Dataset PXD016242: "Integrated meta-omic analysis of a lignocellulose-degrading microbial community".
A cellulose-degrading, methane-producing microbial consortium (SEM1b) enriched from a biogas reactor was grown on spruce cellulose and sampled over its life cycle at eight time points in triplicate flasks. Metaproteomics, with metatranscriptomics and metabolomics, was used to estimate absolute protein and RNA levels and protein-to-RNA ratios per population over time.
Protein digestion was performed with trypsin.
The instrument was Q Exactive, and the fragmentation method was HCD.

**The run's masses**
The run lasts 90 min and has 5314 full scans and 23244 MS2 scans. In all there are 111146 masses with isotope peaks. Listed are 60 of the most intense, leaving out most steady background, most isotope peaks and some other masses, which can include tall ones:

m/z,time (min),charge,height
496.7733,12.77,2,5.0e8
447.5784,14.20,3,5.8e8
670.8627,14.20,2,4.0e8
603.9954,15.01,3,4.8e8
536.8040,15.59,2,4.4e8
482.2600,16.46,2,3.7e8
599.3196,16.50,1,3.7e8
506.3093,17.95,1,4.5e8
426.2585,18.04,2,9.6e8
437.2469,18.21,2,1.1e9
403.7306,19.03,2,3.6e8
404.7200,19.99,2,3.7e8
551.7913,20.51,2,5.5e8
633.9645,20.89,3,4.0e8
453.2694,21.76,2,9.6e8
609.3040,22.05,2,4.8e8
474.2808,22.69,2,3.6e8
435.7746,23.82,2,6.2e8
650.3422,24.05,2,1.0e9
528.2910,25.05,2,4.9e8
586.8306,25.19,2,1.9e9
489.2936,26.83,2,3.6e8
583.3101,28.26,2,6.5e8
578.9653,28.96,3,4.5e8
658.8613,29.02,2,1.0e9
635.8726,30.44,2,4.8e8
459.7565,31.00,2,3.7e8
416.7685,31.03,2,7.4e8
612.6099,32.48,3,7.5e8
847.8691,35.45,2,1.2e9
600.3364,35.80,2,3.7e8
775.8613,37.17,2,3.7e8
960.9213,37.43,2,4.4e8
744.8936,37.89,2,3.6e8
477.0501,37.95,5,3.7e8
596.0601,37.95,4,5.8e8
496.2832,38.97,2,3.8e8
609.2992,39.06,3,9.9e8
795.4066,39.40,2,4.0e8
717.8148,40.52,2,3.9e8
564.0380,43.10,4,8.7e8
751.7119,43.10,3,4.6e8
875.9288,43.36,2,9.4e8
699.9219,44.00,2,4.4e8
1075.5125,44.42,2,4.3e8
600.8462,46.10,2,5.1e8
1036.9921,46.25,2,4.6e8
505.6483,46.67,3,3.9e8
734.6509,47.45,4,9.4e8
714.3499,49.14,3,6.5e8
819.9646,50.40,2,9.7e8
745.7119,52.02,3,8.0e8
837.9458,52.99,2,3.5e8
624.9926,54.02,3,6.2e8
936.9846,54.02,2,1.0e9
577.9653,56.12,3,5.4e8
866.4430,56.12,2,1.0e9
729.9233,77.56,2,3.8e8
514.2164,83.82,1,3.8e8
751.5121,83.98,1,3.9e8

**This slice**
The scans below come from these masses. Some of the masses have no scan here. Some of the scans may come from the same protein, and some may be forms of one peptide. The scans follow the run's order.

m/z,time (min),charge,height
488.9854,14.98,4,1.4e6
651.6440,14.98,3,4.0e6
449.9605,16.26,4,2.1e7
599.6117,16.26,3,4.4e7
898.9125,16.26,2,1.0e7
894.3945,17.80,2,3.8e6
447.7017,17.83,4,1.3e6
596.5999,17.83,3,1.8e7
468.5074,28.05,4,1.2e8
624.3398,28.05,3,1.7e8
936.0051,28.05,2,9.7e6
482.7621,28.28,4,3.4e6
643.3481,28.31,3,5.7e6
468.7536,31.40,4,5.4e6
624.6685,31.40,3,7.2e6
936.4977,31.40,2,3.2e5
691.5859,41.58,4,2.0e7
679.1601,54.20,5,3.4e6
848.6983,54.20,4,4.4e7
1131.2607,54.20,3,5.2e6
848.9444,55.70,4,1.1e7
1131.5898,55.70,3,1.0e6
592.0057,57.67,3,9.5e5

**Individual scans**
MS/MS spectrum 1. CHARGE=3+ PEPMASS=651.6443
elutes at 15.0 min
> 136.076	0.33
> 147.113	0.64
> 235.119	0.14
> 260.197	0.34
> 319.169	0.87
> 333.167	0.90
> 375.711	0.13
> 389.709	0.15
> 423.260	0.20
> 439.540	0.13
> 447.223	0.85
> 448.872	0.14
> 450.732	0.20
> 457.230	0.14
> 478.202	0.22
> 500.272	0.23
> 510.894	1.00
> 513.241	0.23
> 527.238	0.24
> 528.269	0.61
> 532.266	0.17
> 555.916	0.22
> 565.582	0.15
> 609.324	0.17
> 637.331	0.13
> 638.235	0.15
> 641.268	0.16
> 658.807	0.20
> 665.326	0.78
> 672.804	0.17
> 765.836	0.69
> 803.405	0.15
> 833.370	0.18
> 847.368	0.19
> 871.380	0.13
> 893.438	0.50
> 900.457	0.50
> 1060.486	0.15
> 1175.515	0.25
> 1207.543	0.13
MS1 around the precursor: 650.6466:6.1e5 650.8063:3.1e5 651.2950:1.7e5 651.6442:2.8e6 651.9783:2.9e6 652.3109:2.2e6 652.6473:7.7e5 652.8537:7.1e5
Marked peaks: 333.17 = b(5)++, 447.22 = b(7)++, 665.33 = b(5), 765.84 = b(13)++, 147.11 = y(1), 528.27 = b(4), 900.46 = y(8), 893.44 = b(7), 260.20 = y(2), 136.08 = imm. Y, 1175.52 = y(10), 527.24 = b(8)++, 500.27 = a(4), 478.20 = int PGHAD, 423.26 = y(3), 450.73 = y(8)++, 847.37 = b(14)++, 672.80 = b(11)++, 609.32 = y(5), 641.27 = int PGHADY, 1060.49 = y(9), 803.41 = y(7), 389.71 = b(6)++, 457.23 = b(3), 637.33 = a(5), 1207.54 = b(10)
Matches:
  RHYAHIDC(cam)PGHADYIK, almost certain, 99%
Protein: Elongation factor Tu (tuf, B5Y989, Coprothermobacter proteolyticus)

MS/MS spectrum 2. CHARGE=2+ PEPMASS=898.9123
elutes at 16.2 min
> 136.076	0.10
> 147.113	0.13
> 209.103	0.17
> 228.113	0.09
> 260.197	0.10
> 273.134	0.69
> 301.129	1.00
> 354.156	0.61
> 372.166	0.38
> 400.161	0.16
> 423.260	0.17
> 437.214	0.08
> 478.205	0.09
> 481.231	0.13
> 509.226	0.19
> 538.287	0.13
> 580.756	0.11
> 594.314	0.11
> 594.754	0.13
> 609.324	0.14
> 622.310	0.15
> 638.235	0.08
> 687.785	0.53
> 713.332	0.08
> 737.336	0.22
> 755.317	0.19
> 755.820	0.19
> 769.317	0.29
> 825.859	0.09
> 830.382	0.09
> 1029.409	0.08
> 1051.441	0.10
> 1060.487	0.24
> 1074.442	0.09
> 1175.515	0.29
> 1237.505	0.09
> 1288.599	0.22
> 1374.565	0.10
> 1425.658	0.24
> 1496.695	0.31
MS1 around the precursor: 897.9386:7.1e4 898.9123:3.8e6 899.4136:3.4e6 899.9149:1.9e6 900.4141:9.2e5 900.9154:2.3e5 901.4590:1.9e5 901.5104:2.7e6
Relative to scan 1, the neutral mass is about 156.10 Da lighter. Shared peaks include scan 1's y(1), y(2), y(3), y(5), y(9) and y(10). Moved by the same mass: scan 1's b(3) to 301.13 (b(2) here), b(4) to 372.17 (b(3) here), b(5) to 509.23 (b(4) here), b(7) to 737.34 (b(6) here), b(10) to 1051.44 (b(9) here).
Marked peaks: 301.13 = b(2), 273.13 = a(2), 354.16 = b(3)-H2O, 687.79 = b(12)++, 372.17 = b(3), 1496.70 = y(13), 769.32 = b(13)++, 1175.52 = y(10), 1425.66 = y(12), 1060.49 = y(9), 737.34 = b(6), 1288.60 = y(11), 509.23 = b(4), 209.10 = int AH, 423.26 = y(3), 622.31 = b(5), 609.32 = y(5), 481.23 = a(4), 594.75 = b(10)++, 538.29 = y(4), 147.11 = y(1), 594.31 = a(5), 1051.44 = b(9), 260.20 = y(2), 1374.57 = b(12), 136.08 = imm. Y, 830.38 = y(14)++, 478.21 = int PGHAD, 825.86 = b(14)++, 437.21 = int AHID, 713.33 = y(12)++
Matches:
  HYAHIDC(cam)PGHADYIK, almost certain, 99%
Protein: Elongation factor Tu (tuf, B5Y989, Coprothermobacter proteolyticus)

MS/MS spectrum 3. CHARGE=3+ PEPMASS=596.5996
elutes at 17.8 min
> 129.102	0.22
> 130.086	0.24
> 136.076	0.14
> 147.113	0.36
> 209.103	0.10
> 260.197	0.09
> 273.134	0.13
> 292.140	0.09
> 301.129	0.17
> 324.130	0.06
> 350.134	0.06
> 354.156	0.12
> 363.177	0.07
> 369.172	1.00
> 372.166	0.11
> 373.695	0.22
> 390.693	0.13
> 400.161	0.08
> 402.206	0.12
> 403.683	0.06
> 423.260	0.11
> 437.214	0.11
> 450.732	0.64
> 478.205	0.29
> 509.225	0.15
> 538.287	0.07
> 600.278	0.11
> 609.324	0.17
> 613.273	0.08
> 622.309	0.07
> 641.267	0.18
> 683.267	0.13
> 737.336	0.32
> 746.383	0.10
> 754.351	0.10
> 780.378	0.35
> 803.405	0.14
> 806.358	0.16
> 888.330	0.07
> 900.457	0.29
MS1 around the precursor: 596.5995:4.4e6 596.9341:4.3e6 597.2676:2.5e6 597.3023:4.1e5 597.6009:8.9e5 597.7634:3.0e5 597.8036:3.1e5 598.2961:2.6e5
Against scan 2, the neutral mass is about 9.03 Da lighter. Shared peaks include scan 2's b(4), b(5), b(6), y(1), y(2), y(3), y(4) and y(5). Moved by the same mass, divided by the ion's charge: that scan's b(12)++ to 683.27.
Marked peaks: 369.17 = b(6)++, 450.73 = y(8)++, 147.11 = y(1), 737.34 = b(6), 478.21 = int PGHAD, 900.46 = y(8), 130.09 = y(1)-NH3, 373.70 = y(6)++, 129.10 = y(1)-H2O, 641.27 = int PGHADY, 609.32 = y(5), 301.13 = b(2), 509.23 = b(4), 136.08 = imm. Y, 803.41 = y(7), 683.27 = b(12)++, 273.13 = a(2), 354.16 = b(3)-H2O, 402.21 = y(7)++, 372.17 = b(3), 423.26 = y(3), 437.21 = int AHID, 209.10 = int AH, 746.38 = y(6), 260.20 = y(2), 292.14 = int PGH, 622.31 = b(5), 363.18 = int PGHA, 538.29 = y(4), 888.33 = b(7), 324.13 = int HAD, 350.13 = int ADY
Matches:
  HYAHIDC(triox)PGHADYIK, highly likely, 90%
Protein: Elongation factor Tu (tuf, B5Y989, Coprothermobacter proteolyticus)

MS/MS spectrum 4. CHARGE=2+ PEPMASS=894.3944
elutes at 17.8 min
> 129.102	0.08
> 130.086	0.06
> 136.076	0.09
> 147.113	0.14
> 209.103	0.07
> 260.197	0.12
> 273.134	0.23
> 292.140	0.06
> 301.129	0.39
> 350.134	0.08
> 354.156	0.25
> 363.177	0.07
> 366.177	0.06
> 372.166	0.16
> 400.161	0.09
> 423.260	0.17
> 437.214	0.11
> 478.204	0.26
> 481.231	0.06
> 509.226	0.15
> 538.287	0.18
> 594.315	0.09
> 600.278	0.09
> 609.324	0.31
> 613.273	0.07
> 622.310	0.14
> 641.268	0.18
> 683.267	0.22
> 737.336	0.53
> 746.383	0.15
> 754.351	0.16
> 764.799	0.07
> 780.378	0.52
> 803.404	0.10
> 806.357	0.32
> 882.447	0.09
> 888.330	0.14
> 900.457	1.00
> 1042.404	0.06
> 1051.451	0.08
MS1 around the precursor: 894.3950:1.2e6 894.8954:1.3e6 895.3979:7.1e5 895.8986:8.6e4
The same neutral mass as scan 3, at another charge and at about the same time. Recurring here: that scan's y(1), y(2), y(3), y(4), y(5), y(6), y(7) and y(8).
Marked peaks: 900.46 = y(8), 737.34 = b(6), 301.13 = b(2), 609.32 = y(5), 478.20 = int PGHAD, 354.16 = b(3)-H2O, 273.13 = a(2), 683.27 = b(12)++, 641.27 = int PGHADY, 538.29 = y(4), 423.26 = y(3), 372.17 = b(3), 746.38 = y(6), 509.23 = b(4), 888.33 = b(7), 622.31 = b(5), 147.11 = y(1), 260.20 = y(2), 437.21 = int AHID, 803.40 = y(7), 136.08 = imm. Y, 882.45 = y(8)-H2O, 594.32 = a(5), 1051.45 = y(9), 350.13 = int ADY, 129.10 = y(1)-H2O, 363.18 = int PGHA, 209.10 = int AH, 764.80 = b(13)++, 130.09 = y(1)-NH3, 1042.40 = b(9), 481.23 = a(4), 292.14 = int PGH, 366.18 = int HID
Matches:
  HYAHIDC(triox)PGHADYIK, highly likely, 90%
Protein: Elongation factor Tu (tuf, B5Y989, Coprothermobacter proteolyticus)

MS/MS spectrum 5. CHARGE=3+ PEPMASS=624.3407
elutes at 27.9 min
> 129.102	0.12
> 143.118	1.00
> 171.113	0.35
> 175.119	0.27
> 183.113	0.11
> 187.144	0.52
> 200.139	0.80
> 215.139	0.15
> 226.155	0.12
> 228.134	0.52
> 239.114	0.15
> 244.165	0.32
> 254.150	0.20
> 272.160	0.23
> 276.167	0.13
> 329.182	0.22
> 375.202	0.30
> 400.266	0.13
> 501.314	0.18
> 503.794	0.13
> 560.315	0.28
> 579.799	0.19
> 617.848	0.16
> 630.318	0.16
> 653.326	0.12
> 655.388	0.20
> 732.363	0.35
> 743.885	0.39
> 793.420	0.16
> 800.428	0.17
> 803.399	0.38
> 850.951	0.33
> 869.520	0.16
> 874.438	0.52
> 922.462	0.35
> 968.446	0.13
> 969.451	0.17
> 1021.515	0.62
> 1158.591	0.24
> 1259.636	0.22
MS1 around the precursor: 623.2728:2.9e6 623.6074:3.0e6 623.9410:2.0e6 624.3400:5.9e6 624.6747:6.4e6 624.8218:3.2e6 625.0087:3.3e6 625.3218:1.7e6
Marked peaks: 143.12 = a(2), 200.14 = int IN-CO, 187.14 = int IT-CO, 228.13 = int IN, 743.89 = y(12)++, 922.46 = y(7), 171.11 = b(2), 850.95 = y(14)++, 244.17 = a(3), 175.12 = y(1), 1158.59 = y(9), 272.16 = b(3), 329.18 = int TIN, 1259.64 = y(10), 254.15 = b(3)-H2O, 579.80 = y(9)++, 501.31 = y(4), 800.43 = y(13)++, 793.42 = y(6), 630.32 = y(10)++, 215.14 = int IT, 239.11 = int TH, 400.27 = y(3), 226.16 = int PK
Matches:
  GITINITHVEYETPKR, almost certain, 99%
Protein: Elongation factor Tu (tuf, B5Y989, Coprothermobacter proteolyticus)

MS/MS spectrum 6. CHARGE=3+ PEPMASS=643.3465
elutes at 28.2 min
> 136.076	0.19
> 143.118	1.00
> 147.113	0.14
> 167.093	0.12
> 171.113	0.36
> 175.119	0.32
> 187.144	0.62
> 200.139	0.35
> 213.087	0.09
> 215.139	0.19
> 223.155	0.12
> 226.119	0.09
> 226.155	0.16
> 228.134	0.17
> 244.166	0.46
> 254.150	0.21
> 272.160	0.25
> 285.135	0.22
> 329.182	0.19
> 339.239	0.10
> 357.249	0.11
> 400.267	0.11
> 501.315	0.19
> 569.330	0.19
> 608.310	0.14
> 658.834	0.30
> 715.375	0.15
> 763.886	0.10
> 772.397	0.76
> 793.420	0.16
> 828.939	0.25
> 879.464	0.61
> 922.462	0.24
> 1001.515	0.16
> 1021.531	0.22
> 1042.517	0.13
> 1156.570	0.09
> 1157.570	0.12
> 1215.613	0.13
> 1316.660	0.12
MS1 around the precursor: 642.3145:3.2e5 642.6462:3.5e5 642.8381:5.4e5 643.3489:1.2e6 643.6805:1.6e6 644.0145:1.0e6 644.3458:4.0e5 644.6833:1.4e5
Against scan 5, the neutral mass is about 57.02 Da heavier. The peaks in common include scan 5's b(2), b(3), y(1), y(3), y(4), y(6) and y(7). Shifted by that mass, divided by the ion's charge: that scan's y(9) to 1215.61, y(9)++ to 608.31, y(10) to 1316.66, y(10)++ to 658.83, y(12)++ to 772.40.
Marked peaks: 143.12 = a(2), 772.40 = y(12)++, 187.14 = int IT-CO, 879.46 = y(14)++, 244.17 = a(3), 171.11 = b(2), 200.14 = int IN-CO, 175.12 = y(1), 658.83 = y(10)++, 828.94 = y(13)++, 272.16 = b(3), 922.46 = y(7), 1021.53 = y(8), 254.15 = b(3)-H2O, 329.18 = int TIN, 215.14 = int IT, 501.32 = y(4), 136.08 = imm. Y, 228.13 = int IN, 793.42 = y(6), 226.16 = int PK, 715.38 = y(11)++, 608.31 = y(9)++, 1215.61 = y(9), 1316.66 = y(10), 400.27 = y(3), 763.89 = y(12)-NH3++
Matches:
  GITINITH(cam)VEYETPKR, highly likely, 90%
Protein: Elongation factor Tu (tuf, B5Y989, Coprothermobacter proteolyticus)

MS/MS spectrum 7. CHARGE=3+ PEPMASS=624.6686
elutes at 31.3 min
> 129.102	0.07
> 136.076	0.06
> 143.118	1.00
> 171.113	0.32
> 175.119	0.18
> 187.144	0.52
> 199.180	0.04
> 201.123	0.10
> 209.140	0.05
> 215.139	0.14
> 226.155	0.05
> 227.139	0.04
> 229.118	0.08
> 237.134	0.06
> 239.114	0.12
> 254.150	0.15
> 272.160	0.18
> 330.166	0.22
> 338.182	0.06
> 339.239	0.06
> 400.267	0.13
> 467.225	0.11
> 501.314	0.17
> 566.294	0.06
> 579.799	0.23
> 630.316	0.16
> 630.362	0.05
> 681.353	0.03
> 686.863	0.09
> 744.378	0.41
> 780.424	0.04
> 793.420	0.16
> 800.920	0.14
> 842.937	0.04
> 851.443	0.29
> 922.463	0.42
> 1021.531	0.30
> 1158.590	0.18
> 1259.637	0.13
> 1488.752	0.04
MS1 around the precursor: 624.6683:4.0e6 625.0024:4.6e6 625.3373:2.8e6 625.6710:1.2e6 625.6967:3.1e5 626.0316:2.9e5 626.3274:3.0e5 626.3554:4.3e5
Against scan 5, the neutral mass is about 0.98 Da heavier. Recurring here: scan 5's y(3), y(4), y(6), y(7), y(9), y(9)++, y(10) and y(10)++. Shifted by that mass, divided by the ion's charge: scan 5's y(12)++ to 744.38, y(13)++ to 800.92, y(14)++ to 851.44.
Marked peaks: 143.12 = a(2), 187.14 = int IT-CO, 922.46 = y(7), 744.38 = y(12)++, 171.11 = b(2), 1021.53 = y(8), 851.44 = y(14)++, 579.80 = y(9)++, 330.17 = int TIN(deam), 272.16 = b(3), 175.12 = y(1), 1158.59 = y(9), 501.31 = y(4), 793.42 = y(6), 630.32 = y(10)++, 254.15 = b(3)-H2O, 215.14 = int IT, 800.92 = y(13)++, 1259.64 = y(10), 400.27 = y(3), 239.11 = int TH, 467.23 = int N(deam)ITH, 201.12 = int IN(deam)-CO, 686.86 = y(11)++, 229.12 = int IN(deam), 237.13 = int HV, 338.18 = int THV, 136.08 = imm. Y, 226.16 = int PK, 630.36 = y(5), 209.14 = int HV-CO, 842.94 = y(14)-NH3++
Matches:
  GITIN(deam)ITHVEYETPKR, almost certain, 99%
Protein: Elongation factor Tu (tuf, B5Y989, Coprothermobacter proteolyticus)

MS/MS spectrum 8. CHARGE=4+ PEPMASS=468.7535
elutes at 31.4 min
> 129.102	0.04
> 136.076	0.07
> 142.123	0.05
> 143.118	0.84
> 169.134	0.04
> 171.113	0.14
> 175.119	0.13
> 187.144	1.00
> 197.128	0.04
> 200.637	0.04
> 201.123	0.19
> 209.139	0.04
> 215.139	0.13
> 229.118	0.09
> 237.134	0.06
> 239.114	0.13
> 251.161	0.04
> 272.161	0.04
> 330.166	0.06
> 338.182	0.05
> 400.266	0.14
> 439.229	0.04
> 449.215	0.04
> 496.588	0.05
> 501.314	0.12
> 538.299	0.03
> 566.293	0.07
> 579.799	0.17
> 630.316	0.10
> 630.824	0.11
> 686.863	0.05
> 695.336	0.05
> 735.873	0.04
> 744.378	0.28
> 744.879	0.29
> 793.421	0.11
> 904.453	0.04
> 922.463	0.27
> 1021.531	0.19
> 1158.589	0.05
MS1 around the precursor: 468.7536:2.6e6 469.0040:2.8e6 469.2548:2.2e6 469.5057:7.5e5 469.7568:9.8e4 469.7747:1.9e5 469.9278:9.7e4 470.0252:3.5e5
The same neutral mass as scan 7, in a different charge state and at about the same time. Recurring here: scan 7's y(6), y(7), y(8), y(9), y(9)++, y(10)++, y(11)++ and y(12)++.
Marked peaks: 187.14 = int IT-CO, 143.12 = a(2), 744.88 = y(12)++ M+1, 744.38 = y(12)++, 922.46 = y(7), 1021.53 = y(8), 201.12 = int IN(deam)-CO, 579.80 = y(9)++, 171.11 = b(2), 400.27 = y(3), 175.12 = y(1), 239.11 = int TH, 215.14 = int IT, 501.31 = y(4), 793.42 = y(6), 630.82 = y(10)++ M+1, 630.32 = y(10)++, 229.12 = int IN(deam), 136.08 = imm. Y, 330.17 = int TIN(deam), 237.13 = int HV, 1158.59 = y(9), 338.18 = int THV, 686.86 = y(11)++, 496.59 = y(12)+++, 251.16 = y(4)++, 272.16 = b(3), 200.64 = y(3)++, 904.45 = y(7)-H2O, 209.14 = int HV-CO, 197.13 = int IT-H2O
Matches:
  GITIN(deam)ITHVEYETPKR, almost certain, 98%
Protein: Elongation factor Tu (tuf, B5Y989, Coprothermobacter proteolyticus)

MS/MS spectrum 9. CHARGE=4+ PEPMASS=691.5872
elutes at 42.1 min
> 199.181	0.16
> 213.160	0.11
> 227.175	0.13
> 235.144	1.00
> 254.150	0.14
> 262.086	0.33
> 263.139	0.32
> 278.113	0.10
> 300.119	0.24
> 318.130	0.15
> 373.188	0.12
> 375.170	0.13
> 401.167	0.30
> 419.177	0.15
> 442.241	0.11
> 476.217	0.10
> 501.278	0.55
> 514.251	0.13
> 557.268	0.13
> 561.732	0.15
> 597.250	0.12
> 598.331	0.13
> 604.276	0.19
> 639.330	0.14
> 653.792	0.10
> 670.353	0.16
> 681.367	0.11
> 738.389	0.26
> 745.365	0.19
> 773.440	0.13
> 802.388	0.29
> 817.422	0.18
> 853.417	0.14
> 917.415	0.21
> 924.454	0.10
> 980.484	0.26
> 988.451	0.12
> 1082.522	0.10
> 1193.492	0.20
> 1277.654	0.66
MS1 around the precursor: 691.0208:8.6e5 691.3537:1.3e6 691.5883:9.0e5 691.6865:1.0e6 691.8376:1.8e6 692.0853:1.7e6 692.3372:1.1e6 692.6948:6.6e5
Marked peaks: 501.28 = y(4), 262.09 = b(2), 1193.49 = b(12), 604.28 = b(6), 375.17 = b(3), 476.22 = b(4)
Matches:
  NM(ox)ITGAAQM(ox)DGAILVVAATDGVMPQTR, about even, 60%
Protein: Elongation factor Tu (tuf, B5Y989, Coprothermobacter proteolyticus), if the peptide is right

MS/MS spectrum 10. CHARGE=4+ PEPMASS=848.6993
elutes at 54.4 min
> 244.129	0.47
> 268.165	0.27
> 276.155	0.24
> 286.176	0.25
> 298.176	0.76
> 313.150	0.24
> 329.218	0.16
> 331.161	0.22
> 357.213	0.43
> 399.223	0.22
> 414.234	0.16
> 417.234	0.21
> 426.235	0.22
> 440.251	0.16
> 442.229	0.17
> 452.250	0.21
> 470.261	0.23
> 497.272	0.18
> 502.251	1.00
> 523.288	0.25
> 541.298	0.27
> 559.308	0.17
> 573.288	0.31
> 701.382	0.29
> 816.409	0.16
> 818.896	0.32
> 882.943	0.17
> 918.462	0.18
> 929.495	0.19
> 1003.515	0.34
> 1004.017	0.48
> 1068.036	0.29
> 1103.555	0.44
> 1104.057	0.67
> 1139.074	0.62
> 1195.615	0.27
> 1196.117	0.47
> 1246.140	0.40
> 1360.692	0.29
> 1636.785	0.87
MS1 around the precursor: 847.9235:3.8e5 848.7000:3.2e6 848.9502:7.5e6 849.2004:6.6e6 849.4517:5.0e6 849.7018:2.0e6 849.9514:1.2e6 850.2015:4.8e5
Marked peaks: 502.25 = y(4), 1636.79 = y(14), 298.18 = b(3)-H2O, 1104.06 = y(20)++ M+1, 1139.07 = y(21)++, 1004.02 = y(18)++ M+1, 244.13 = int DK, 1196.12 = y(22)++ M+1, 1103.56 = y(20)++, 357.21 = int IDK, 1246.14 = y(23)++, 1003.52 = y(18)++, 818.90 = y(14)++, 573.29 = y(5), 701.38 = y(6), 1360.69 = y(25)++, 1068.04 = y(19)++, 268.17 = int LTA-H2O, 541.30 = b(6)-H2O, 1195.62 = y(22)++, 286.18 = int LTA, 276.16 = y(2), 313.15 = int TQT-H2O, 470.26 = b(5)-H2O, 331.16 = int TQT, 399.22 = b(4)-H2O, 426.24 = int KAPE, 417.23 = b(4), 929.50 = y(8), 918.46 = y(16)++, 559.31 = b(6), 882.94 = y(15)++, 816.41 = y(7), 414.23 = int AITQ
Matches:
  TTLTAAITQTLAAEGLAKPQGYFDIDKAPEEK, almost certain, 99%
Protein: Elongation factor Tu (tuf, B5Y989, Coprothermobacter proteolyticus)

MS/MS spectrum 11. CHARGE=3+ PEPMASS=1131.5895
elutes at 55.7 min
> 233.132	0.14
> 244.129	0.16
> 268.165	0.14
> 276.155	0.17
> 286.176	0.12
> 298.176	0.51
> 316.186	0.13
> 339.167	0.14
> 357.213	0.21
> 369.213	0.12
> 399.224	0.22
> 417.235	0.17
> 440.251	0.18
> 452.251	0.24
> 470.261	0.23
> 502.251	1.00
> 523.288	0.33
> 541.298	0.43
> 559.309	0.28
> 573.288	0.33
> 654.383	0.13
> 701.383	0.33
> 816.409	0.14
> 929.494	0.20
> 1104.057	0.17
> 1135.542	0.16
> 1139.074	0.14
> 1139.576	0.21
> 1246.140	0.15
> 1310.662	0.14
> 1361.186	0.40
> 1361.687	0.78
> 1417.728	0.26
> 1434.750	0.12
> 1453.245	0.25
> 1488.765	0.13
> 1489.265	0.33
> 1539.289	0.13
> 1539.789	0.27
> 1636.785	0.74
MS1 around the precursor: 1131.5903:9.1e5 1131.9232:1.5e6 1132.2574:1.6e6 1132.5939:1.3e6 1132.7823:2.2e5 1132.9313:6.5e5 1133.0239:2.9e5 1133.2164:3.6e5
Relative to scan 10, this peptide measures about 0.98 Da heavier. The peaks in common include that scan's y(4), y(5), y(6), y(7), y(8), y(14), y(21)++ and y(23)++. Moved by the same mass, divided by the ion's charge: scan 10's y(25)++ to 1361.19.
Marked peaks: 502.25 = y(4), 1361.69 = y(25)++ M+1, 1636.79 = y(14), 298.18 = b(3)-H2O, 541.30 = b(6)-H2O, 1361.19 = y(25)++, 573.29 = y(5), 701.38 = y(6), 1489.27 = y(28)++ M+1, 559.31 = b(6), 1539.79 = y(29)++ M+1, 1417.73 = y(26)++, 1453.25 = y(27)++, 470.26 = b(5)-H2O, 399.22 = b(4)-H2O, 357.21 = int IDK, 1139.58 = y(21)++ M+1, 929.49 = y(8), 276.16 = y(2), 417.24 = b(4), 244.13 = int DK, 1246.14 = y(23)++, 816.41 = y(7), 268.17 = int LTA-H2O, 1310.66 = y(24)++, 1139.07 = y(21)++, 316.19 = b(3), 1539.29 = y(29)++, 654.38 = b(7)-H2O, 1488.77 = y(28)++, 286.18 = int LTA
Matches:
  TTLTAAITQ(deam)TLAAEGLAKPQGYFDIDKAPEEK, highly likely, 90%
Protein: Elongation factor Tu (tuf, B5Y989, Coprothermobacter proteolyticus)

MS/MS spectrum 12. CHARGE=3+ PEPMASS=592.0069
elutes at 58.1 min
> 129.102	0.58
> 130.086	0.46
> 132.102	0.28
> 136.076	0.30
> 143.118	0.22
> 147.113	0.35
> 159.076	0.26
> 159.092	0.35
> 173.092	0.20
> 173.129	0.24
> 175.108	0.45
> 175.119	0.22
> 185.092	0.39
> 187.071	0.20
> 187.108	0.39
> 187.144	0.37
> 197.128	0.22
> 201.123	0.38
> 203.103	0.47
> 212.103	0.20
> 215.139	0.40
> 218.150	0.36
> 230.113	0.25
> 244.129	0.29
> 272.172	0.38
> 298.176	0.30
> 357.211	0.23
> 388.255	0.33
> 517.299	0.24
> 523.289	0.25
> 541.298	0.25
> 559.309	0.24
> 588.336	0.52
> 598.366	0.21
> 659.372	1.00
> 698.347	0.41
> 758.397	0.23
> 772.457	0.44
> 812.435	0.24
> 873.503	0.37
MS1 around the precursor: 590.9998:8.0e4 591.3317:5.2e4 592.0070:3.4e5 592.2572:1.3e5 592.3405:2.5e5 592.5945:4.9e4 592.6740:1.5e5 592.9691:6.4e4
Marked peaks: 659.37 = y(7), 129.10 = y(1)-H2O, 588.34 = y(6), 203.10 = b(2), 130.09 = y(1)-NH3, 175.11 = a(2), 772.46 = y(8), 215.14 = int TL, 185.09 = b(2)-H2O, 201.12 = y(2)-NH3, 873.50 = y(9), 187.14 = int TL-CO, 218.15 = y(2), 147.11 = y(1), 388.26 = y(4), 298.18 = b(3)-H2O, 244.13 = int TAA, 159.08 = int EG-CO, 541.30 = b(6)-H2O, 230.11 = int TQ, 559.31 = b(6), 517.30 = y(5), 357.21 = int LTAA, 197.13 = int TL-H2O, 187.07 = int EG, 212.10 = int TQ-H2O, 173.09 = int TA
Matches:
  TTLTAAITQTLAAEGLAK, almost certain, 99%
Protein: Elongation factor Tu (tuf, B5Y989, Coprothermobacter proteolyticus)

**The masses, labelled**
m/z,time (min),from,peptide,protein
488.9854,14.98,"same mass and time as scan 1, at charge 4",RHYAHIDC(cam)PGHADYIK,tuf
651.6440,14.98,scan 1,RHYAHIDC(cam)PGHADYIK,tuf
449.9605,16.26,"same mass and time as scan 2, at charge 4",HYAHIDC(cam)PGHADYIK,tuf
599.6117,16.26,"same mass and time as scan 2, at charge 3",HYAHIDC(cam)PGHADYIK,tuf
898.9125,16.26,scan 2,HYAHIDC(cam)PGHADYIK,tuf
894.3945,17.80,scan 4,HYAHIDC(triox)PGHADYIK,tuf
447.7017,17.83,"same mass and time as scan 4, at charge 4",HYAHIDC(triox)PGHADYIK,tuf
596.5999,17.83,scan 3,HYAHIDC(triox)PGHADYIK,tuf
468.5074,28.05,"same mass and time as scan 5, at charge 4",GITINITHVEYETPKR,tuf
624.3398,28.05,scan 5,GITINITHVEYETPKR,tuf
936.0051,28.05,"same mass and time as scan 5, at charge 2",GITINITHVEYETPKR,tuf
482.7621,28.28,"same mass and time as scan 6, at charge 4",GITINITH(cam)VEYETPKR,tuf
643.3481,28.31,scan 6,GITINITH(cam)VEYETPKR,tuf
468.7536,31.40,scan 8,GITIN(deam)ITHVEYETPKR,tuf
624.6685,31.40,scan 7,GITIN(deam)ITHVEYETPKR,tuf
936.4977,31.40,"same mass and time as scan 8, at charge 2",GITIN(deam)ITHVEYETPKR,tuf
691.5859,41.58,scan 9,NM(ox)ITGAAQM(ox)DGAILVVAATDGVMPQTR (uncertain),"tuf, if the peptide is right"
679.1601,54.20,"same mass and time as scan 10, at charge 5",TTLTAAITQTLAAEGLAKPQGYFDIDKAPEEK,tuf
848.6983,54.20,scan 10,TTLTAAITQTLAAEGLAKPQGYFDIDKAPEEK,tuf
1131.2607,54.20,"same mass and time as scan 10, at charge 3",TTLTAAITQTLAAEGLAKPQGYFDIDKAPEEK,tuf
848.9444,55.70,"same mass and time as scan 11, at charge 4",TTLTAAITQ(deam)TLAAEGLAKPQGYFDIDKAPEEK,tuf
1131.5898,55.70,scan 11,TTLTAAITQ(deam)TLAAEGLAKPQGYFDIDKAPEEK,tuf
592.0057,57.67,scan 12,TTLTAAITQTLAAEGLAK,tuf

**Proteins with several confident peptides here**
- Scans 1, 2, 3, 4, 5, 6, 7, 8, 10, 11 and 12: 5 peptides of Elongation factor Tu (tuf, B5Y989, Coprothermobacter proteolyticus). These scans cover residues 26-57 and 60-90 of its 405 residues. Scan 9 may belong here too.